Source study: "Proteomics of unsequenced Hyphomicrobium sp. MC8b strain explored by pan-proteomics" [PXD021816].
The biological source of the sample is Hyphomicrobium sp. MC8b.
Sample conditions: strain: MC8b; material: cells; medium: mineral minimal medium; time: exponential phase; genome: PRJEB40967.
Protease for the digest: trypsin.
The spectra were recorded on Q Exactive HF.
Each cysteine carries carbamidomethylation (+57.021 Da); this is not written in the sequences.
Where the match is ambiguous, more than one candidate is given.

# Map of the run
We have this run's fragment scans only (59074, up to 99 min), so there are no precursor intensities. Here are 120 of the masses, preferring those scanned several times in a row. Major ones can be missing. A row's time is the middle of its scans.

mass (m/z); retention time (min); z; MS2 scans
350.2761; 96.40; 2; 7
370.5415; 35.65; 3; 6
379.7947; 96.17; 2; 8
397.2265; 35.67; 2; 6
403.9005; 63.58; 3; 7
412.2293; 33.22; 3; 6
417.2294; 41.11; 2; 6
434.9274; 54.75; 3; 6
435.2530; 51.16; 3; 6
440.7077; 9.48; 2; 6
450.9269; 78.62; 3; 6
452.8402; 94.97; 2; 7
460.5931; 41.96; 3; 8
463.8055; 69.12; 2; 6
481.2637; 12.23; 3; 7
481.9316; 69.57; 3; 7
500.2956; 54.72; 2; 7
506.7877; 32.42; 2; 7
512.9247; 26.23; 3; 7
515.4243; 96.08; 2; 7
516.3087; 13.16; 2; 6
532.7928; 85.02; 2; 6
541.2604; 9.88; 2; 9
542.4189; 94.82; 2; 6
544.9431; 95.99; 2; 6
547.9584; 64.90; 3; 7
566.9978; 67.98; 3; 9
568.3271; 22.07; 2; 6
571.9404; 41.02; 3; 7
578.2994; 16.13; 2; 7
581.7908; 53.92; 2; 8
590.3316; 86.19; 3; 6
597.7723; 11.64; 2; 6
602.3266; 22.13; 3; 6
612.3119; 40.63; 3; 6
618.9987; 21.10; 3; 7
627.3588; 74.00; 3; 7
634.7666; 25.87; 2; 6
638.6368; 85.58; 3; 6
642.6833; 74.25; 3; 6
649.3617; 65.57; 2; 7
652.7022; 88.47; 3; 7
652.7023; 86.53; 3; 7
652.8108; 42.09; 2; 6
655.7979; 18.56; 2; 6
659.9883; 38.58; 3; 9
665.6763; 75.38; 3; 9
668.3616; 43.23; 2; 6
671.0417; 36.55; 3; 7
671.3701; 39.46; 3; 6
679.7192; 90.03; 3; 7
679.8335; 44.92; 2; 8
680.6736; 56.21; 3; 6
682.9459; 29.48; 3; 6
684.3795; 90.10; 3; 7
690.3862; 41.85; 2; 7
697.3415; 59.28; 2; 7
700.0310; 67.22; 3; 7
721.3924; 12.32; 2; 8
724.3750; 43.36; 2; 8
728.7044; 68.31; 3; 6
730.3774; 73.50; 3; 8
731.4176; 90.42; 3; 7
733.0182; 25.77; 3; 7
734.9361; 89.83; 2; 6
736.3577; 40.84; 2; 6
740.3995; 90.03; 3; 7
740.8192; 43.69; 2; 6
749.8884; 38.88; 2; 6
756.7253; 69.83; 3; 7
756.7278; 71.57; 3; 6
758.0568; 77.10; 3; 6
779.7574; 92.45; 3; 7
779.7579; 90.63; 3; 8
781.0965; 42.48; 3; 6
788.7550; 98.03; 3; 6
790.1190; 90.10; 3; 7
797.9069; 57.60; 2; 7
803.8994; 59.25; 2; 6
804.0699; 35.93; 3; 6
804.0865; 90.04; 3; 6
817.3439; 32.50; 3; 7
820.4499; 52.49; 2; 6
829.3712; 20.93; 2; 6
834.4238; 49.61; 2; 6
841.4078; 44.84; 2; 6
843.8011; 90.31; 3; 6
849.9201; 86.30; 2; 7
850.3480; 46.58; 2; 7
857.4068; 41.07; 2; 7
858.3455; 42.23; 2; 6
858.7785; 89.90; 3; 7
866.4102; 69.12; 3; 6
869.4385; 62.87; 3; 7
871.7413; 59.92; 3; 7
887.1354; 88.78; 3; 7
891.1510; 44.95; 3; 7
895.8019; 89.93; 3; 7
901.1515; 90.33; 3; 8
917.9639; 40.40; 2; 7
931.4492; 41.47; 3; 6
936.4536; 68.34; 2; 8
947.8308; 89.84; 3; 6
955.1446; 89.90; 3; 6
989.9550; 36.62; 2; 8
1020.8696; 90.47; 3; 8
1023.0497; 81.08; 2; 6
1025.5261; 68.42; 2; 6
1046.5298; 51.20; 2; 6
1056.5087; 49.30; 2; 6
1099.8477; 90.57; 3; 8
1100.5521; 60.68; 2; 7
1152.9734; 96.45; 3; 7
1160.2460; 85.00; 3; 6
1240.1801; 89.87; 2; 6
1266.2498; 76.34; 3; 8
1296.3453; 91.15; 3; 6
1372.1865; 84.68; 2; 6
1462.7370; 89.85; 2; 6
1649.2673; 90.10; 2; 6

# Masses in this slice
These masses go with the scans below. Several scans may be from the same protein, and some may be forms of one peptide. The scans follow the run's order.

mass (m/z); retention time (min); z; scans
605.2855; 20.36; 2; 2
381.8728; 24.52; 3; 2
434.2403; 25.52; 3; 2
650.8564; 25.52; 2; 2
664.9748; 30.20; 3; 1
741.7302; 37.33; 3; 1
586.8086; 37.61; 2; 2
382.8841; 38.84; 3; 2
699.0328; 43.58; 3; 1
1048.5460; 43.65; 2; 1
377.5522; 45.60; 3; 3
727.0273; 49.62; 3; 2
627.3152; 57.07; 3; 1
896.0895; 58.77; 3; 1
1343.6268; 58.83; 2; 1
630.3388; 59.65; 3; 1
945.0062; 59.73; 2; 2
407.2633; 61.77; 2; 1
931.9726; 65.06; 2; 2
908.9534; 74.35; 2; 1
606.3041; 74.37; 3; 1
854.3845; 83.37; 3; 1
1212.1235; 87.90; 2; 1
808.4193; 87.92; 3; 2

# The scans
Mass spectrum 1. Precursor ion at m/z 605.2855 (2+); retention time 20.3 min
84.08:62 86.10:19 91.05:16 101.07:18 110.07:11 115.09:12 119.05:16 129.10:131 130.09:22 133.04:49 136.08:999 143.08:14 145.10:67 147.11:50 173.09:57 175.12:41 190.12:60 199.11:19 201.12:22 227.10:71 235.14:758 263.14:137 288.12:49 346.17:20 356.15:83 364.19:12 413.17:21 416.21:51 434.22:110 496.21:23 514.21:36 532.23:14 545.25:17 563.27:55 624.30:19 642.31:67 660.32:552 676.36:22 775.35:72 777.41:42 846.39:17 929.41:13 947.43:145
Assignment: YVTADPEEGTK (confidence 99%)
From: Phosphoribosylformylglycinamidine synthase subunit PurL (purL, N0BCX1, Hyphomicrobium denitrificans)
Labelled peaks: 136.08 -> imm Y; 235.14 -> a2; 660.32 -> y6; 947.43 -> y9; 263.14 -> b2; 129.10 -> y1-H2O; 434.22 -> y4; 356.15 -> int PEE; 775.35 -> y7; 227.10 -> int PE; 642.31 -> y6-H2O; 145.10 -> int TA-CO; 84.08 -> imm K-NH3; 173.09 -> int TA; 563.27 -> y5; 416.21 -> y4-H2O; 147.11 -> y1; 288.12 -> int TAD; 514.21 -> int PEEGT; 130.09 -> y1-NH3; 201.12 -> int VT; 413.17 -> int ADPE; 346.17 -> b3-H2O; 199.11 -> int PE-CO; 846.39 -> y8; 545.25 -> y5-H2O; 929.41 -> y9-H2O; 364.19 -> b3

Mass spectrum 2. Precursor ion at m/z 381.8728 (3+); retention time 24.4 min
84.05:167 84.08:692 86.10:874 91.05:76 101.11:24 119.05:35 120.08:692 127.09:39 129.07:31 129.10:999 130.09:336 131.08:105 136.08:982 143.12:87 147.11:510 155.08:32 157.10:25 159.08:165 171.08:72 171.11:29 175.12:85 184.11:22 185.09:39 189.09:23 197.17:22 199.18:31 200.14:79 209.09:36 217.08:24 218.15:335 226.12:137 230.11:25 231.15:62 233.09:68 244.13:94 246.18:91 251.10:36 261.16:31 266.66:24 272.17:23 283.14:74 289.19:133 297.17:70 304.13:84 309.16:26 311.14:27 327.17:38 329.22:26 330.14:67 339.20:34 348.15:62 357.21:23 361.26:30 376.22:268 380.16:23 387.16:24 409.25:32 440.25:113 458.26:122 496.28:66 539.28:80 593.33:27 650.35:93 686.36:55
Assignment: TDKIFYSAAK (confidence 99%)
From: Phosphoribosylformylglycinamidine synthase subunit PurL (purL, N0BCX1, Hyphomicrobium denitrificans)
Labelled peaks: 129.10 -> y1-H2O; 136.08 -> imm Y; 86.10 -> imm L/I; 84.08 -> imm K-NH3; 120.08 -> imm F; 147.11 -> y1; 130.09 -> y1-NH3; 218.15 -> y2; 376.22 -> y4; 159.08 -> int SA; 289.19 -> y3; 458.26 -> b4; 440.25 -> b4-H2O; 131.08 -> int SA-CO; 244.13 -> int DK; 539.28 -> y5; 200.14 -> y2-H2O; 283.14 -> int FY-CO; 233.09 -> int YS-H2O; 686.36 -> y6; 327.17 -> b3-H2O; 251.10 -> int YS; 261.16 -> int IF; 311.14 -> int FY; 230.11 -> int SAA; 101.11 -> imm K; 217.08 -> b2; 189.09 -> a2; 357.21 -> int DKI

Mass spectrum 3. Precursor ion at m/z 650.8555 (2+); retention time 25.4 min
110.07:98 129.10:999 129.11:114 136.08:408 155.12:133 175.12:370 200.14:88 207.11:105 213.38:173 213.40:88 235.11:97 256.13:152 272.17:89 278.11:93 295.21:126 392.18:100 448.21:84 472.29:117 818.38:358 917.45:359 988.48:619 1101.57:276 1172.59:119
Assignment: KAIAVACDVTPR (confidence 50%); else KALAVACDVTPR (confidence 50%)
These differ only by I and L, which have the same mass.
From: Phosphoribosylformylglycinamidine synthase subunit PurL (purL, N0BCX1, Hyphomicrobium denitrificans)
Labelled peaks, assuming the first: 988.48 -> y9; 175.12 -> y1; 917.45 -> y8; 818.38 -> y7; 1101.57 -> y10; 295.21 -> b3-H2O; 1172.59 -> y11; 472.29 -> y4; 129.11 -> imm R; 272.17 -> y2; 200.14 -> b2

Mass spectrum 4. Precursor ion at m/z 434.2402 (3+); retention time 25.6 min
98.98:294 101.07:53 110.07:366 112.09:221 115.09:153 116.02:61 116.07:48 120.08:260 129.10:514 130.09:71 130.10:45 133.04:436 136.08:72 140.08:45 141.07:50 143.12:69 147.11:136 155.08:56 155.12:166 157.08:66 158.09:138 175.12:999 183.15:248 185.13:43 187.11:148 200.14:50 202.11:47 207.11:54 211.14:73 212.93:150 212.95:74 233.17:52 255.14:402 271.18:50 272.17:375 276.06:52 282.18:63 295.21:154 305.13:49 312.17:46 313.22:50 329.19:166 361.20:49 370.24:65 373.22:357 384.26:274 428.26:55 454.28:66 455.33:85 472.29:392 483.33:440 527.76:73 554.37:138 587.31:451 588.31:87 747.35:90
Assignment: KAIAVACDVTPR (confidence 50%); else KALAVACDVTPR (confidence 50%)
These differ only by I and L, which have the same mass.
From: Phosphoribosylformylglycinamidine synthase subunit PurL (purL, N0BCX1, Hyphomicrobium denitrificans)
Labelled peaks, assuming the first: 175.12 -> y1; 587.31 -> y5; 483.33 -> b5; 133.04 -> imm C(cam); 255.14 -> y2-NH3; 472.29 -> y4; 272.17 -> y2; 373.22 -> y3; 384.26 -> b4; 112.09 -> imm R-NH3; 295.21 -> b3-H2O; 158.09 -> y1-NH3; 554.37 -> b6; 747.35 -> y6; 455.33 -> a5; 454.28 -> y4-H2O; 276.06 -> int CD; 313.22 -> b3; 200.14 -> b2; 185.13 -> int AI

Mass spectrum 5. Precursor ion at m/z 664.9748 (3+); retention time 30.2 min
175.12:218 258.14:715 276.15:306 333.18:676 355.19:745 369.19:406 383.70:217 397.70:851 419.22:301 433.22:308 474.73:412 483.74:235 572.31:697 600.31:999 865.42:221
Assignment: TGRDGIHGATMASAEFDEK (confidence 90%)
From: Phosphoribosylformylglycinamidine synthase subunit PurL (purL, N0BCX1, Hyphomicrobium denitrificans)
Labelled peaks: 600.31 -> b6; 397.70 -> b8++; 258.14 -> y2-H2O; 572.31 -> a6; 474.73 -> b10-H2O++; 369.19 -> b7++; 433.22 -> b9++; 276.15 -> y2; 483.74 -> b10++; 865.42 -> b9

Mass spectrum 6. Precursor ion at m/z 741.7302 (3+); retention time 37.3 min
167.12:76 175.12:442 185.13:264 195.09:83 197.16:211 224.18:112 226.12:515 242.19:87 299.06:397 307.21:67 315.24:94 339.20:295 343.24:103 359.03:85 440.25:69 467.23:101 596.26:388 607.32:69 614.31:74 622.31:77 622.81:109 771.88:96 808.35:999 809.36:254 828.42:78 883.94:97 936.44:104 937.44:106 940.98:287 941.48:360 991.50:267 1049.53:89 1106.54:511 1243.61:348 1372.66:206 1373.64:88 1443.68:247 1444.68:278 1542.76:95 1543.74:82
Assignment: KITPQIVAEHGLKPDEYER (confidence 99%)
From: a variant or close relative of Phosphoribosylformylglycinamidine synthase subunit PurL (purL, N0BCX1, Hyphomicrobium denitrificans)
Labelled peaks: 808.35 -> y6; 226.12 -> int PQ; 1106.54 -> y9; 175.12 -> y1; 596.26 -> y4; 941.48 -> y16++ isotope; 1243.61 -> y10; 339.20 -> int PQI; 940.98 -> y16++; 1444.68 -> y12 isotope; 991.50 -> y17++; 1443.68 -> y12; 1372.66 -> y11; 224.18 -> b2-H2O; 622.81 -> y10++ isotope; 937.44 -> y7 isotope; 936.44 -> y7; 343.24 -> b3; 467.23 -> y3; 883.94 -> y15-NH3++; 771.88 -> y13++; 1542.76 -> y13; 315.24 -> a3; 1049.53 -> y8; 242.19 -> b2; 195.09 -> int HG; 828.42 -> y14++; 622.31 -> y10++

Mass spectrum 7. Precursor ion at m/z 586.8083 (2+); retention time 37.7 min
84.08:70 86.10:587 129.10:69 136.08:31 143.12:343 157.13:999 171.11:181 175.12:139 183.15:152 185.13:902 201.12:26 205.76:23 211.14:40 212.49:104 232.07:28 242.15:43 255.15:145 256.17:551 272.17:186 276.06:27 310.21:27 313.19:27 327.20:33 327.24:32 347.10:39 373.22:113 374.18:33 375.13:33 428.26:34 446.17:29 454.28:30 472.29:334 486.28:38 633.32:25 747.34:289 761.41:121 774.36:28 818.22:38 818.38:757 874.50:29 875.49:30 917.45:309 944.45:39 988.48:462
Assignment: AIAVACDVTPR (confidence 50%); else ALAVACDVTPR (confidence 50%)
These differ only by I and L, which have the same mass.
From: Phosphoribosylformylglycinamidine synthase subunit PurL (purL, N0BCX1, Hyphomicrobium denitrificans)
Labelled peaks, assuming the first: 157.13 -> a2; 185.13 -> b2; 818.38 -> y7; 86.10 -> imm L/I; 256.17 -> b3; 988.48 -> y9; 143.12 -> int AV-CO; 472.29 -> y4; 917.45 -> y8; 747.34 -> y6; 272.17 -> y2; 171.11 -> int AV; 255.15 -> y2-NH3; 175.12 -> y1; 373.22 -> y3; 242.15 -> int AVA; 347.10 -> int ACD; 375.13 -> int CDV; 374.18 -> y6++; 454.28 -> y4-H2O; 446.17 -> int VACD; 232.07 -> int AC; 276.06 -> int CD; 201.12 -> int VT

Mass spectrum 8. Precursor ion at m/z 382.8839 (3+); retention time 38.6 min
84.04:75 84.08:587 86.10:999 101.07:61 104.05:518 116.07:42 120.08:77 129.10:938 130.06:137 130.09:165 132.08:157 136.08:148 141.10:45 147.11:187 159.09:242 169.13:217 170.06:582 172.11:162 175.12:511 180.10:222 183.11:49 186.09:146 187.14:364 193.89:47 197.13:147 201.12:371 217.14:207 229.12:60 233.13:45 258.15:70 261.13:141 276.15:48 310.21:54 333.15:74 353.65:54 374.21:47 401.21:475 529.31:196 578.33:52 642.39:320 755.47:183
Assignment: M[Oxidation]LMILKPER (confidence 95%)
From: Phosphoribosylformylglycinamidine synthase subunit PurL (purL, N0BCX1, Hyphomicrobium denitrificans)
Labelled peaks: 86.10 -> imm L/I; 84.08 -> imm K-NH3; 104.05 -> imm M; 175.12 -> y1; 401.21 -> y3; 642.39 -> y5; 529.31 -> y4; 755.47 -> y6; 197.13 -> b2-CH4SO; 261.13 -> b2; 84.04 -> imm E-H2O; 233.13 -> a2

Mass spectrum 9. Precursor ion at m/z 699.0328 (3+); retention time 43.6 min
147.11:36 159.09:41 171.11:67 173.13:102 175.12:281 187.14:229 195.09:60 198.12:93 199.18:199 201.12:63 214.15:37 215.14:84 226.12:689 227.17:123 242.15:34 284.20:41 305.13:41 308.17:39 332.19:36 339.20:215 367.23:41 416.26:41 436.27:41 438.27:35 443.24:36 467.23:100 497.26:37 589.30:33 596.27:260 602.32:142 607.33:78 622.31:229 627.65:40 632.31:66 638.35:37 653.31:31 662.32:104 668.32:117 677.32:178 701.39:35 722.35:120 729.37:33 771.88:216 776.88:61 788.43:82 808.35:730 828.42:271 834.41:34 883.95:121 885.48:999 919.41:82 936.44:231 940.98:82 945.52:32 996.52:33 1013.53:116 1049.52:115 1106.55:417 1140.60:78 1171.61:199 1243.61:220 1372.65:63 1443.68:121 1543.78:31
Compared with scan 6, the neutral mass is about 128.09 Da lighter. Shared peaks include that scan's y9, y10, y10++, y11, y12, y13++, y14++ and y16++. Shifted by that mass: that scan's b3 to 215.14 (b2 here).
Assignment: ITPQIVAEHGLKPDEYER (confidence 99%)
From: a variant or close relative of Phosphoribosylformylglycinamidine synthase subunit PurL (purL, N0BCX1, Hyphomicrobium denitrificans)
Labelled peaks: 808.35 -> y6; 226.12 -> int PQ; 1106.55 -> y9; 175.12 -> y1; 828.42 -> y14++; 596.27 -> y4; 936.44 -> y7; 187.14 -> a2; 622.31 -> y10++; 1243.61 -> y10; 771.88 -> y13++; 339.20 -> int PQI; 1443.68 -> y12; 722.35 -> y12++; 1049.52 -> y8; 467.23 -> y3; 198.12 -> int PQ-CO; 215.14 -> b2; 919.41 -> y7-NH3; 940.98 -> y16++; 171.11 -> int VA; 1372.65 -> y11; 195.09 -> int HG; 436.27 -> int HGLK; 284.20 -> a3; 627.65 -> y16+++; 308.17 -> int HGL; 214.15 -> int QI-CO; 638.35 -> int PQIVAE; 438.27 -> int PQIV; 242.15 -> int QI

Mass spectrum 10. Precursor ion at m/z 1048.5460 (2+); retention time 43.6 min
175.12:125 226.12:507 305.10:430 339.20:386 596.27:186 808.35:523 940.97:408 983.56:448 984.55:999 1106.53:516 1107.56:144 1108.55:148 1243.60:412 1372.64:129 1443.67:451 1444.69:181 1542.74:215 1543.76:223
Assignment: ITPQIVAEHGLKPDEYER isolated at M+1 (confidence 99%)
From: a variant or close relative of Phosphoribosylformylglycinamidine synthase subunit PurL (purL, N0BCX1, Hyphomicrobium denitrificans)
Labelled peaks: 808.35 -> y6; 1106.53 -> y9; 226.12 -> int PQ; 1443.67 -> y12; 1243.60 -> y10; 940.97 -> y16++; 339.20 -> int PQI; 1542.74 -> y13; 596.27 -> y4; 1372.64 -> y11; 175.12 -> y1

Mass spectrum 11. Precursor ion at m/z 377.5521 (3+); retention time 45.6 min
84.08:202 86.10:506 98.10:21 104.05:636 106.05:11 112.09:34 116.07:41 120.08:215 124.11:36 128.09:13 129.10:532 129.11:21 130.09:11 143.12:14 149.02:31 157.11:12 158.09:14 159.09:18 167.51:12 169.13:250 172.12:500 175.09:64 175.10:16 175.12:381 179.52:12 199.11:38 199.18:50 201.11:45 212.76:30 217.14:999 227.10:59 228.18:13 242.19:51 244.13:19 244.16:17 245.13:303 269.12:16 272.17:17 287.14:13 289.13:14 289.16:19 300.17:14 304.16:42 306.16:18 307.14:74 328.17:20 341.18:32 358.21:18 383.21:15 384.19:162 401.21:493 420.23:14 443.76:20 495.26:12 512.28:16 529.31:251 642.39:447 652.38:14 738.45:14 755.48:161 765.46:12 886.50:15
Compared with scan 8, this peptide measures about 16.00 Da lighter. The peaks in common include scan 8's y1, y3, y4, y5 and y6. Moved by the same mass: scan 8's b2 to 245.13.
Assignment: MLMILKPER (confidence 99%)
From: Phosphoribosylformylglycinamidine synthase subunit PurL (purL, N0BCX1, Hyphomicrobium denitrificans)
Labelled peaks: 217.14 -> a2; 104.05 -> imm M; 86.10 -> imm L/I; 401.21 -> y3; 642.39 -> y5; 175.12 -> y1; 245.13 -> b2; 529.31 -> y4; 84.08 -> imm K-NH3; 384.19 -> y3-NH3; 755.48 -> y6; 227.10 -> int PE; 242.19 -> int LK; 201.11 -> y3++; 304.16 -> y2; 199.11 -> int PE-CO; 112.09 -> imm R-NH3; 129.11 -> imm R; 443.76 -> y7++; 358.21 -> int LMI; 512.28 -> y4-NH3; 383.21 -> y3-H2O; 158.09 -> y1-NH3; 738.45 -> y6-NH3; 287.14 -> y2-NH3; 157.11 -> y1-H2O

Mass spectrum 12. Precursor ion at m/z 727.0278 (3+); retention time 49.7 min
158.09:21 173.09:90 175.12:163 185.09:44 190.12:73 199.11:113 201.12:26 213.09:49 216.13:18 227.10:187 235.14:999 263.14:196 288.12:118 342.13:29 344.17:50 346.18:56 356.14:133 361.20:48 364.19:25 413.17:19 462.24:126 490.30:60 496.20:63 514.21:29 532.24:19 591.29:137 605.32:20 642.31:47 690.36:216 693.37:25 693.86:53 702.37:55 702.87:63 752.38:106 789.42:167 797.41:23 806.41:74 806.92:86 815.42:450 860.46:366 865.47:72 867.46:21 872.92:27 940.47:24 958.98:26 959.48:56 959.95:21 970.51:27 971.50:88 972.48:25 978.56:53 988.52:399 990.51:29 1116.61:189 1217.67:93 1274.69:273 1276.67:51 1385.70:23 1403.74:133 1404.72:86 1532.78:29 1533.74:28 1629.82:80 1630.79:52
Relative to scan 1, this peptide measures about 969.51 Da heavier. Shared peaks include scan 1's b2 and b3. Moved by the same mass: that scan's y1 to 1116.61 (y9 here), y4 to 1403.74 (y12 here), y5 to 1532.78 (y13 here), y6 to 1629.82 (y14 here).
Assignment: YVTADPEEGTKQAVVETWR (confidence 99%)
From: Phosphoribosylformylglycinamidine synthase subunit PurL (purL, N0BCX1, Hyphomicrobium denitrificans)
Labelled peaks: 235.14 -> a2; 815.42 -> y14++; 988.52 -> y8; 860.46 -> y7; 1274.69 -> y11; 690.36 -> y5; 263.14 -> b2; 1116.61 -> y9; 227.10 -> int PE; 789.42 -> y6; 175.12 -> y1; 591.29 -> y4; 1403.74 -> y12; 356.14 -> int PEE; 462.24 -> y3; 288.12 -> int TAD; 199.11 -> int PE-CO; 1217.67 -> y10; 173.09 -> int TA; 971.50 -> y8-NH3; 1629.82 -> y14; 806.41 -> y14-H2O++; 702.87 -> y12++ isotope; 959.48 -> y17++ isotope; 346.18 -> b3-H2O; 702.37 -> y12++; 693.86 -> y12-NH3++; 344.17 -> y2-NH3; 213.09 -> int DP; 361.20 -> y2; 642.31 -> int PEEGTK; 185.09 -> int DP-CO; 514.21 -> int PEEGT; 1532.78 -> y13; 342.13 -> int DPE; 872.92 -> y15++; 970.51 -> y8-H2O; 201.12 -> int VT; 958.98 -> y17++; 693.37 -> y12-H2O++; 364.19 -> b3; 1385.70 -> y12-H2O; 158.09 -> y1-NH3; 413.17 -> int ADPE; 532.24 -> b5-H2O

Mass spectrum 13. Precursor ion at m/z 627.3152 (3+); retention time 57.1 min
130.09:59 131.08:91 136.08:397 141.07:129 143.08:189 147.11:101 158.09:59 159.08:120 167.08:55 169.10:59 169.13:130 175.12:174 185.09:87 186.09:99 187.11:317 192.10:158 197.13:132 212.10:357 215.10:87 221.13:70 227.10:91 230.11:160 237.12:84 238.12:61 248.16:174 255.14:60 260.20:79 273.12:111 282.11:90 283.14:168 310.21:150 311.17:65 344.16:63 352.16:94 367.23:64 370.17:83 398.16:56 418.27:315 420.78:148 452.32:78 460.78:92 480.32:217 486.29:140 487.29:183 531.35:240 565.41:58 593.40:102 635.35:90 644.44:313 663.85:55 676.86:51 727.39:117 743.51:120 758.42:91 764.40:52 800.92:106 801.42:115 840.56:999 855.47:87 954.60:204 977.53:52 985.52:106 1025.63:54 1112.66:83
Assignment: DVFTM[Oxidation]GARPVANMNALR isolated at M+1 (confidence 40%)
From: Phosphoribosylformylglycinamidine synthase subunit PurL (purL, N0BCX1, Hyphomicrobium denitrificans), if the peptide is right
Labelled peaks: 187.11 -> a2; 175.12 -> y1; 985.52 -> y9; 635.35 -> y12++; 215.10 -> b2; 344.16 -> b3-H2O; 158.09 -> y1-NH3

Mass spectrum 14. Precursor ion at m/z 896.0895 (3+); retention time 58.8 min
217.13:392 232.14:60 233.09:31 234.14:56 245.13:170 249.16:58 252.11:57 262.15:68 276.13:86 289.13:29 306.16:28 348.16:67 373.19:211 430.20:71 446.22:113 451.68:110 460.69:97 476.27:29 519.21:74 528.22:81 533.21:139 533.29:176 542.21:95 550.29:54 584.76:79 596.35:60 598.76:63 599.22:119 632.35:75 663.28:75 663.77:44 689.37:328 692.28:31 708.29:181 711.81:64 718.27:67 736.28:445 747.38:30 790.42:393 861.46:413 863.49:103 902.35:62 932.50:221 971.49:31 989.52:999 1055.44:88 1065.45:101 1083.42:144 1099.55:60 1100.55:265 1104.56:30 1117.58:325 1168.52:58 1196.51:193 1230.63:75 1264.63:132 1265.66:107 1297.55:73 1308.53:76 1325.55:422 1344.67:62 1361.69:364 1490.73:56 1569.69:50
Assignment: MESHNHPSYIEPFQGAATGVGGIMR (confidence 99%)
From: Phosphoribosylformylglycinamidine synthase subunit PurL (purL, N0BCX1, Hyphomicrobium denitrificans)
Labelled peaks: 989.52 -> y11; 736.28 -> b6; 1325.55 -> b11; 861.46 -> y9; 790.42 -> y8; 217.13 -> int PF-CO; 1361.69 -> y14; 689.37 -> y7; 1117.58 -> y12; 1100.55 -> y12-NH3; 932.50 -> y10; 373.19 -> int PFQ; 1196.51 -> b10; 708.29 -> a6; 533.29 -> y5; 245.13 -> int PF; 1083.42 -> b9; 533.21 -> b9-H2O++; 599.22 -> b5; 451.68 -> b8-H2O++; 460.69 -> b8++; 542.21 -> b9++; 1055.44 -> a9; 276.13 -> int FQ; 1308.53 -> b11-NH3; 663.28 -> b11++; 632.35 -> y6; 1297.55 -> a11; 430.20 -> int PFQG; 348.16 -> int PSY; 718.27 -> b6-H2O; 711.81 -> b12++; 598.76 -> b10++; 1344.67 -> y14-NH3; 902.35 -> b8-H2O; 1099.55 -> y12-H2O; 1168.52 -> a10; 252.11 -> int HN; 1490.73 -> y15; 550.29 -> y12-H2O++; 1569.69 -> b13; 233.09 -> a2; 476.27 -> y4; 289.13 -> y2-NH3; 306.16 -> y2

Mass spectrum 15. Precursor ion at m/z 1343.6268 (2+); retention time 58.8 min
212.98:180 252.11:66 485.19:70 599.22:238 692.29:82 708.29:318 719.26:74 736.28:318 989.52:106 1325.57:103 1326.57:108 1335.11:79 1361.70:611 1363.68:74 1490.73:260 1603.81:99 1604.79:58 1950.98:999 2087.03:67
Same neutral mass as scan 14, in a different charge state and at about the same time. Recurring here: that scan's b5, b6, b11, y11, y14 and y15.
Assignment: MESHNHPSYIEPFQGAATGVGGIMR (confidence 90%)
From: Phosphoribosylformylglycinamidine synthase subunit PurL (purL, N0BCX1, Hyphomicrobium denitrificans)
Labelled peaks: 1950.98 -> y19; 1361.70 -> y14; 736.28 -> b6; 708.29 -> a6; 1490.73 -> y15; 599.22 -> b5; 1326.57 -> b11 isotope; 989.52 -> y11; 1325.57 -> b11; 1603.81 -> y16; 1335.11 -> precursor-NH3++; 719.26 -> b6-NH3; 485.19 -> b4; 252.11 -> int HN

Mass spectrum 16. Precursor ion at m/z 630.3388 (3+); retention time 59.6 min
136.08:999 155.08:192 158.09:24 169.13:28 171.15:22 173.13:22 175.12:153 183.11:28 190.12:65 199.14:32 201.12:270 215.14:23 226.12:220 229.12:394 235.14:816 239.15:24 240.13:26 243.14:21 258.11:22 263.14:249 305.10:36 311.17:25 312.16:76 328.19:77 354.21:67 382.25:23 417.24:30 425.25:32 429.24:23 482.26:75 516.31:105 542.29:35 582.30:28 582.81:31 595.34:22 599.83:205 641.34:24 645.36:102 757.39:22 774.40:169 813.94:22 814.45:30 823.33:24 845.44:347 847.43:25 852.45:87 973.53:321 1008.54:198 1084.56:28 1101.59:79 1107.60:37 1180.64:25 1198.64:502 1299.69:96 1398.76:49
Assignment: YVVEVTPQKAEEVLER (confidence 99%)
From: Phosphoribosylformylglycinamidine synthase subunit PurL (purL, N0BCX1, Hyphomicrobium denitrificans)
Labelled peaks: 136.08 -> imm Y; 235.14 -> a2; 1198.64 -> y10; 229.12 -> int VE; 845.44 -> y7; 973.53 -> y8; 201.12 -> int VT; 263.14 -> b2; 226.12 -> int PQ; 599.83 -> y10++; 774.40 -> y6; 175.12 -> y1; 516.31 -> y4; 645.36 -> y5; 1299.69 -> y11; 1101.59 -> y9; 328.19 -> int VVE; 354.21 -> int PQK; 1398.76 -> y12; 542.29 -> y9-H2O++; 199.14 -> int VV; 425.25 -> int PQKA; 814.45 -> y14++ isotope; 417.24 -> y3; 183.11 -> int VT-H2O; 1084.56 -> y9-NH3; 158.09 -> y1-NH3; 641.34 -> y11-H2O++; 215.14 -> int LE-CO; 813.94 -> y14++; 171.15 -> int VV-CO; 173.13 -> int VT-CO; 243.14 -> int LE

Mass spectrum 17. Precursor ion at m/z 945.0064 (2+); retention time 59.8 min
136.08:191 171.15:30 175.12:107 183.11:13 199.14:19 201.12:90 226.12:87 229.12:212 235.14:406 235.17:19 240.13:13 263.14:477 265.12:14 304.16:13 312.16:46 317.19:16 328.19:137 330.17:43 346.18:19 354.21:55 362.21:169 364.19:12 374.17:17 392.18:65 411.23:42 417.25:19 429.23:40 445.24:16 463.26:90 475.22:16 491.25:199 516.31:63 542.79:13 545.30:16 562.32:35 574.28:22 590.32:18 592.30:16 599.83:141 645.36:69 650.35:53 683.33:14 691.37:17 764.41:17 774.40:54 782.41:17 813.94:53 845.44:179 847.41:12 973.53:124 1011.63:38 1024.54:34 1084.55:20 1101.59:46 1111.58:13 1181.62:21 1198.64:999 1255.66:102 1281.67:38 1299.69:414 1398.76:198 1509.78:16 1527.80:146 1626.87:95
The same neutral mass as scan 16, at another charge and at about the same time. The peaks in common include scan 16's y7, y8, y9, y10, y10++, y11, y12 and y14++.
Assignment: YVVEVTPQKAEEVLER (confidence 99%)
From: Phosphoribosylformylglycinamidine synthase subunit PurL (purL, N0BCX1, Hyphomicrobium denitrificans)
Labelled peaks: 1198.64 -> y10; 263.14 -> b2; 1299.69 -> y11; 235.14 -> a2; 229.12 -> int VE; 491.25 -> b4; 1398.76 -> y12; 136.08 -> imm Y; 845.44 -> y7; 362.21 -> b3; 1527.80 -> y13; 599.83 -> y10++; 328.19 -> int VVE; 973.53 -> y8; 175.12 -> y1; 1626.87 -> y14; 201.12 -> int VT; 463.26 -> a4; 226.12 -> int PQ; 645.36 -> y5; 516.31 -> y4; 354.21 -> int PQK; 774.40 -> y6; 650.35 -> y11++; 813.94 -> y14++; 1101.59 -> y9; 312.16 -> int EVT-H2O; 330.17 -> int EVT; 429.23 -> int VEVT; 1281.67 -> y11-H2O; 562.32 -> a5; 171.15 -> int VV-CO; 1181.62 -> y10-NH3; 1084.55 -> y9-NH3; 417.25 -> y3; 199.14 -> int VV; 590.32 -> b5; 764.41 -> y13++; 691.37 -> b6; 1509.78 -> y13-H2O; 683.33 -> int PQKAEE; 304.16 -> y2; 183.11 -> int VT-H2O; 542.79 -> y9-NH3++

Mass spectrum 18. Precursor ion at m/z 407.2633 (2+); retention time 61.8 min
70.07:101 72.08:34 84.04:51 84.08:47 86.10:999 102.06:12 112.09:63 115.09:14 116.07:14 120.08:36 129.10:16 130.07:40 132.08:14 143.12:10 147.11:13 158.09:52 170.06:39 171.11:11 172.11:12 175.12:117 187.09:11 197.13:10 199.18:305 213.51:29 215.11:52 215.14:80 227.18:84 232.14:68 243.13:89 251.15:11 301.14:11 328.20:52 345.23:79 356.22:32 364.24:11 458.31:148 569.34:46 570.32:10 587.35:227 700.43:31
Assignment: LLEILGR (confidence 65%); else ILEIIGR (confidence 30%)
These differ only by I and L, which have the same mass.
From: Phosphoribosylformylglycinamidine synthase subunit PurL (purL, N0BCX1, Hyphomicrobium denitrificans)
Labelled peaks, assuming the first: 86.10 -> imm L/I; 199.18 -> a2; 587.35 -> y5; 458.31 -> y4; 175.12 -> y1; 243.13 -> int LE; 227.18 -> b2; 215.14 -> int LE-CO; 345.23 -> y3; 232.14 -> y2; 112.09 -> imm R-NH3; 158.09 -> y1-NH3; 215.11 -> y2-NH3; 328.20 -> y3-NH3; 84.04 -> imm E-H2O; 569.34 -> y5-H2O; 356.22 -> b3; 700.43 -> y6; 102.06 -> imm E; 171.11 -> int LG; 143.12 -> int LG-CO; 570.32 -> y5-NH3

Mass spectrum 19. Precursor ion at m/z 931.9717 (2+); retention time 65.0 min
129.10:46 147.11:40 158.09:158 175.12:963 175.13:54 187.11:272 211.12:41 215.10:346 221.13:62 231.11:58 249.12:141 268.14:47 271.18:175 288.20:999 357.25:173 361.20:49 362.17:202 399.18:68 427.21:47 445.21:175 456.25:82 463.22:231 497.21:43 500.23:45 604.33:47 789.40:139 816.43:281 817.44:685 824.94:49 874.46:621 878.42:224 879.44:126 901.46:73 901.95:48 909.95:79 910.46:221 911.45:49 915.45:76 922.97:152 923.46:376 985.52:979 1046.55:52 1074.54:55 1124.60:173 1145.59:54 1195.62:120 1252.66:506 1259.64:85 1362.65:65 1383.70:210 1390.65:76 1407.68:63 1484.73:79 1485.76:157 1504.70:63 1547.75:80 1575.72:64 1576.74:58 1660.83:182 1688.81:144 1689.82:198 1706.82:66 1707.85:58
Assignment: DVFTMGARPVANMNALR (confidence 99%)
From: Phosphoribosylformylglycinamidine synthase subunit PurL (purL, N0BCX1, Hyphomicrobium denitrificans)
Labelled peaks: 288.20 -> y2; 985.52 -> y9; 175.12 -> y1; 874.46 -> y16++; 1252.66 -> y12-NH3; 923.46 -> precursor-NH3++; 215.10 -> b2; 187.11 -> a2; 463.22 -> b4; 878.42 -> b8; 1383.70 -> y13-NH3; 362.17 -> b3; 1689.82 -> b16 isotope; 1660.83 -> a16; 271.18 -> y2-NH3; 445.21 -> b4-H2O; 1124.60 -> y10-NH3; 158.09 -> y1-NH3; 922.97 -> precursor-H2O++; 1688.81 -> b16; 249.12 -> int FT; 789.40 -> y7; 1195.62 -> y11-NH3; 1259.64 -> b12; 456.25 -> y4-NH3; 1547.75 -> a15; 1484.73 -> y14-NH3; 1390.65 -> b13; 1575.72 -> b15; 1504.70 -> b14; 221.13 -> int FT-CO; 231.11 -> int FT-H2O; 1074.54 -> b10; 1046.55 -> a10; 604.33 -> y5

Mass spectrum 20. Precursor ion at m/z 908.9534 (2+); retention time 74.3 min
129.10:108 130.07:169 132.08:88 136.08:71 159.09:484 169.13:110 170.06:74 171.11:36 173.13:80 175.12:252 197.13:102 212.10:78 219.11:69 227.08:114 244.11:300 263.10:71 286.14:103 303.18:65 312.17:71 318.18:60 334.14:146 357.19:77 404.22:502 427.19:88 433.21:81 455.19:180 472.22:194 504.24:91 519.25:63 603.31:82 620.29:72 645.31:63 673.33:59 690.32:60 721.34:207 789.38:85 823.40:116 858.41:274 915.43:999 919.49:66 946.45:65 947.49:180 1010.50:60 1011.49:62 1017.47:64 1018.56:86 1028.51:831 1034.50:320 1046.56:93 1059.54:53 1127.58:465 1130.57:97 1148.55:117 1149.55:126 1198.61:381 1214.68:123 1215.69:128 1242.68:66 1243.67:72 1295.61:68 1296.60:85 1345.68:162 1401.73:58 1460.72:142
Assignment: WGLDFAVIGHTTDTQR (confidence 99%)
From: Phosphoribosylformylglycinamidine synthase subunit PurL (purL, N0BCX1, Hyphomicrobium denitrificans)
Labelled peaks: 915.43 -> y8; 1028.51 -> y9; 404.22 -> y3; 159.09 -> imm W; 1127.58 -> y10; 1198.61 -> y11; 244.11 -> b2; 858.41 -> y7; 175.12 -> y1; 721.34 -> y6; 472.22 -> b4; 1345.68 -> y12; 334.14 -> int DFA; 1460.72 -> y13; 286.14 -> int GLD; 789.38 -> b7; 433.21 -> int GLDF; 357.19 -> b3; 620.29 -> y5; 263.10 -> int DF; 219.11 -> int FA; 303.18 -> y2; 519.25 -> y4; 1011.49 -> y9-NH3; 318.18 -> int FAV; 690.32 -> b6; 1010.50 -> y9-H2O; 171.11 -> int GL

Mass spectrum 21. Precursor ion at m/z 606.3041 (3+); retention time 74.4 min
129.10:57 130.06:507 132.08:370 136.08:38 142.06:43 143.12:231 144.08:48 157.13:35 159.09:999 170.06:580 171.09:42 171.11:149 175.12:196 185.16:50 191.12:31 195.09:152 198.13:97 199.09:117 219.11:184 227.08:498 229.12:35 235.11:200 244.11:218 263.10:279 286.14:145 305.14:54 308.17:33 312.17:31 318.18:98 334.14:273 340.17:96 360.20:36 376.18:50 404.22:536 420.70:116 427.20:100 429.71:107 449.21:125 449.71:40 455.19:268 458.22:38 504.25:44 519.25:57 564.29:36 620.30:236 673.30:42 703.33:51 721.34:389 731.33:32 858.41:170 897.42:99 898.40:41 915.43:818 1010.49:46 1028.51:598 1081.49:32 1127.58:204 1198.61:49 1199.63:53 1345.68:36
The same neutral mass as scan 20, at another charge and at about the same time. The peaks in common include scan 20's y5, y6, y7, y8, y9, y10, y11 and y12.
Assignment: WGLDFAVIGHTTDTQR (confidence 99%)
From: Phosphoribosylformylglycinamidine synthase subunit PurL (purL, N0BCX1, Hyphomicrobium denitrificans)
Labelled peaks: 159.09 -> imm W; 915.43 -> y8; 1028.51 -> y9; 404.22 -> y3; 721.34 -> y6; 263.10 -> int DF; 334.14 -> int DFA; 455.19 -> int HTTD; 620.30 -> y5; 143.12 -> int GL-CO; 244.11 -> b2; 1127.58 -> y10; 235.11 -> int DF-CO; 175.12 -> y1; 219.11 -> int FA; 858.41 -> y7; 195.09 -> int GH; 171.11 -> int GL; 286.14 -> int GLD; 449.21 -> y8-H2O++; 420.70 -> y7-H2O++; 429.71 -> y7++; 897.42 -> y8-H2O; 318.18 -> int FAV; 519.25 -> y4; 1199.63 -> y11 isotope; 376.18 -> int LDF; 1198.61 -> y11; 1010.49 -> y9-H2O; 898.40 -> y8-NH3; 449.71 -> y8-NH3++; 458.22 -> y8++; 564.29 -> y10++; 1345.68 -> y12; 229.12 -> int LD; 308.17 -> int IGH; 191.12 -> int FA-CO

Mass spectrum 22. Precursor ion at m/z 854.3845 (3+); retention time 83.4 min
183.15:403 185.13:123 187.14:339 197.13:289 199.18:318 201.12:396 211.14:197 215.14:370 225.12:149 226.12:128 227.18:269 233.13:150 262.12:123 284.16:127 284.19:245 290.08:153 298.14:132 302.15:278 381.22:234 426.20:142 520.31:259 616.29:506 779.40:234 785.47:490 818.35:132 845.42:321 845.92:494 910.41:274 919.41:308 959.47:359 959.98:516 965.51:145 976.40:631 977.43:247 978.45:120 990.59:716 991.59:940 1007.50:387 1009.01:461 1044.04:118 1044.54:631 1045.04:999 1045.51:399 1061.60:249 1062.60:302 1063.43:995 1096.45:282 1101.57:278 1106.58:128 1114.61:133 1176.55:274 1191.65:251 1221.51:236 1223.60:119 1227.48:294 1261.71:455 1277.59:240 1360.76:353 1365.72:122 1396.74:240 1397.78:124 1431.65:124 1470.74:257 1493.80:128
Assignment: EPSICELGIFSVMWSEHCSYK isolated at M+2 (confidence 60%)
From: Phosphoribosylformylglycinamidine synthase subunit PurL (purL, N0BCX1, Hyphomicrobium denitrificans), if the peptide is right
Labelled peaks: 1227.48 -> y9; 1096.45 -> y8; 978.45 -> y16-NH3++

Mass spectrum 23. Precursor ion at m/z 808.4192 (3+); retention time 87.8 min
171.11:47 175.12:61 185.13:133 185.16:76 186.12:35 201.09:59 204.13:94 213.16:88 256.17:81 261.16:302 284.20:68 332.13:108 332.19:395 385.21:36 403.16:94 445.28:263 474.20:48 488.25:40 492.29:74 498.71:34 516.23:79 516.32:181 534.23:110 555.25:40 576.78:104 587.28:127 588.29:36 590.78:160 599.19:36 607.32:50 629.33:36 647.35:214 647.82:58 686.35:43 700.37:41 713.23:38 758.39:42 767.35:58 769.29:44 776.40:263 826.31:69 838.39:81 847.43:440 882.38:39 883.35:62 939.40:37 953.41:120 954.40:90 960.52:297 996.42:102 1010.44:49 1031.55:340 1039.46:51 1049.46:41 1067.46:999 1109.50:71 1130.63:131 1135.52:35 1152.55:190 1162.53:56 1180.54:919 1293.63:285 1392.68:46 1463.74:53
Assignment: ALAVHDCADGGLLVAIAEMALAGGK (confidence 50%); else ALAVHDCADGGLIVAIAEMALAGGK (confidence 50%)
These differ only by I and L, which have the same mass.
From: Phosphoribosylformylglycinamidine synthase subunit PurL (purL, N0BCX1, Hyphomicrobium denitrificans)
Labelled peaks, assuming the first: 1067.46 -> b11; 1180.54 -> b12; 847.43 -> y9; 332.19 -> y4; 1031.55 -> y11; 261.16 -> y3; 960.52 -> y10; 1293.63 -> b13; 445.28 -> y5; 776.40 -> y8; 647.35 -> y7; 1152.55 -> a12; 590.78 -> b12++; 185.13 -> b2; 1130.63 -> y12; 953.41 -> b9; 534.23 -> b11++; 332.13 -> int AEM; 204.13 -> y2; 403.16 -> int AEMA; 213.16 -> int LV; 838.39 -> b8; 256.17 -> b3; 185.16 -> int LV-CO; 492.29 -> b5; 284.20 -> int LAV; 201.09 -> int AE; 767.35 -> b7; 1162.53 -> b12-H2O; 1463.74 -> b15; 1039.46 -> a11; 607.32 -> b6; 1010.44 -> b10; 171.11 -> int AV; 1392.68 -> b14; 758.39 -> y8-H2O; 385.21 -> int AIAE; 186.12 -> y2-H2O

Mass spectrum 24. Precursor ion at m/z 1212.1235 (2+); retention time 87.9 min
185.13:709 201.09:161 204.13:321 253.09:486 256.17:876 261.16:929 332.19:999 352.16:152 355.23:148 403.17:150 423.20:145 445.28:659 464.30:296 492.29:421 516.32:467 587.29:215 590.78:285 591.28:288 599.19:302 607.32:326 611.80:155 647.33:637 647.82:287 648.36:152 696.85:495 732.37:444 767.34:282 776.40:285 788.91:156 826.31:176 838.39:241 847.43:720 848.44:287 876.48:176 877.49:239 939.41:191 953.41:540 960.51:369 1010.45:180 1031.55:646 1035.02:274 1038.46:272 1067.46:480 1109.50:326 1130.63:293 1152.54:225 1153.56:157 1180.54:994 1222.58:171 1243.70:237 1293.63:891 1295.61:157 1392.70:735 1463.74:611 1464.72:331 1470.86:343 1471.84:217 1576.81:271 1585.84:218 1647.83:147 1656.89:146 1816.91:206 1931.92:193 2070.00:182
Assignment: ALAVHDCADGGLLVAIAEMALAGGK (confidence 50%); else ALAVHDCADGGLIVAIAEMALAGGK (confidence 50%)
These differ only by I and L, which have the same mass.
From: Phosphoribosylformylglycinamidine synthase subunit PurL (purL, N0BCX1, Hyphomicrobium denitrificans)
Labelled peaks, assuming the first: 332.19 -> y4; 1180.54 -> b12; 261.16 -> y3; 1293.63 -> b13; 256.17 -> b3; 1392.70 -> b14; 847.43 -> y9; 185.13 -> b2; 445.28 -> y5; 1031.55 -> y11; 1463.74 -> b15; 953.41 -> b9; 696.85 -> b14++; 253.09 -> int HD; 1067.46 -> b11; 516.32 -> y6; 732.37 -> b15++; 492.29 -> b5; 960.51 -> y10; 1470.86 -> y16; 607.32 -> b6; 204.13 -> y2; 464.30 -> a5; 1130.63 -> y12; 591.28 -> b12++ isotope; 590.78 -> b12++; 776.40 -> y8; 767.34 -> b7; 1035.02 -> y21++; 1576.81 -> b16; 838.39 -> b8; 1243.70 -> y13; 1585.84 -> y17; 1816.91 -> y19; 1931.92 -> y20; 1010.45 -> b10; 201.09 -> int AE; 788.91 -> b16++; 352.16 -> int VHD; 403.17 -> int AEMA; 355.23 -> b4; 1647.83 -> b17; 1656.89 -> y18; 423.20 -> int AVHD

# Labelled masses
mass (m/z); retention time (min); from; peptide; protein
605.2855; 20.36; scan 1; YVTADPEEGTK; purL
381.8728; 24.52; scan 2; TDKIFYSAAK; purL
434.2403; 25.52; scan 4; KAIAVACDVTPR (I or L uncertain); purL
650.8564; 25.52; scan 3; KAIAVACDVTPR (I or L uncertain); purL
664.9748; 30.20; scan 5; TGRDGIHGATMASAEFDEK; purL
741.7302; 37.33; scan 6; KITPQIVAEHGLKPDEYER; a variant or close relative of purL
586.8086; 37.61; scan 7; AIAVACDVTPR (I or L uncertain); purL
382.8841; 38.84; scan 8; M[Oxidation]LMILKPER; purL
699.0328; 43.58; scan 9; ITPQIVAEHGLKPDEYER; a variant or close relative of purL
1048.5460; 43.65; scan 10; ITPQIVAEHGLKPDEYER isolated at M+1; a variant or close relative of purL
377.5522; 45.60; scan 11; MLMILKPER; purL
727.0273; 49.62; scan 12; YVTADPEEGTKQAVVETWR; purL
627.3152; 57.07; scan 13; DVFTM[Oxidation]GARPVANMNALR isolated at M+1 (only a guess); purL, if the peptide is right
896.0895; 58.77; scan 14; MESHNHPSYIEPFQGAATGVGGIMR; purL
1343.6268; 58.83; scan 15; MESHNHPSYIEPFQGAATGVGGIMR; purL
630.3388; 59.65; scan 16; YVVEVTPQKAEEVLER; purL
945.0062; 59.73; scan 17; YVVEVTPQKAEEVLER; purL
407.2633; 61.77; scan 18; LLEILGR (I or L uncertain); purL
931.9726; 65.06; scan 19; DVFTMGARPVANMNALR; purL
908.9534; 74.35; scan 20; WGLDFAVIGHTTDTQR; purL
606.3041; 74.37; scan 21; WGLDFAVIGHTTDTQR; purL
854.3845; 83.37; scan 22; EPSICELGIFSVMWSEHCSYK isolated at M+2 (uncertain); purL, if the peptide is right
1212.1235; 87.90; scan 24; ALAVHDCADGGLLVAIAEMALAGGK (I or L uncertain); purL
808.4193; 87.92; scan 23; ALAVHDCADGGLLVAIAEMALAGGK (I or L uncertain); purL

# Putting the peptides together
- Scans 1, 2, 3, 4, 5, 6, 7, 8, 9, 10, 11, 12, 14, 15, 16, 17, 18, 19, 20, 21, 23 and 24: 15 peptides of Phosphoribosylformylglycinamidine synthase subunit PurL (purL, N0BCX1, Hyphomicrobium denitrificans) or of its close relatives. Scans 13 and 22 may belong here too.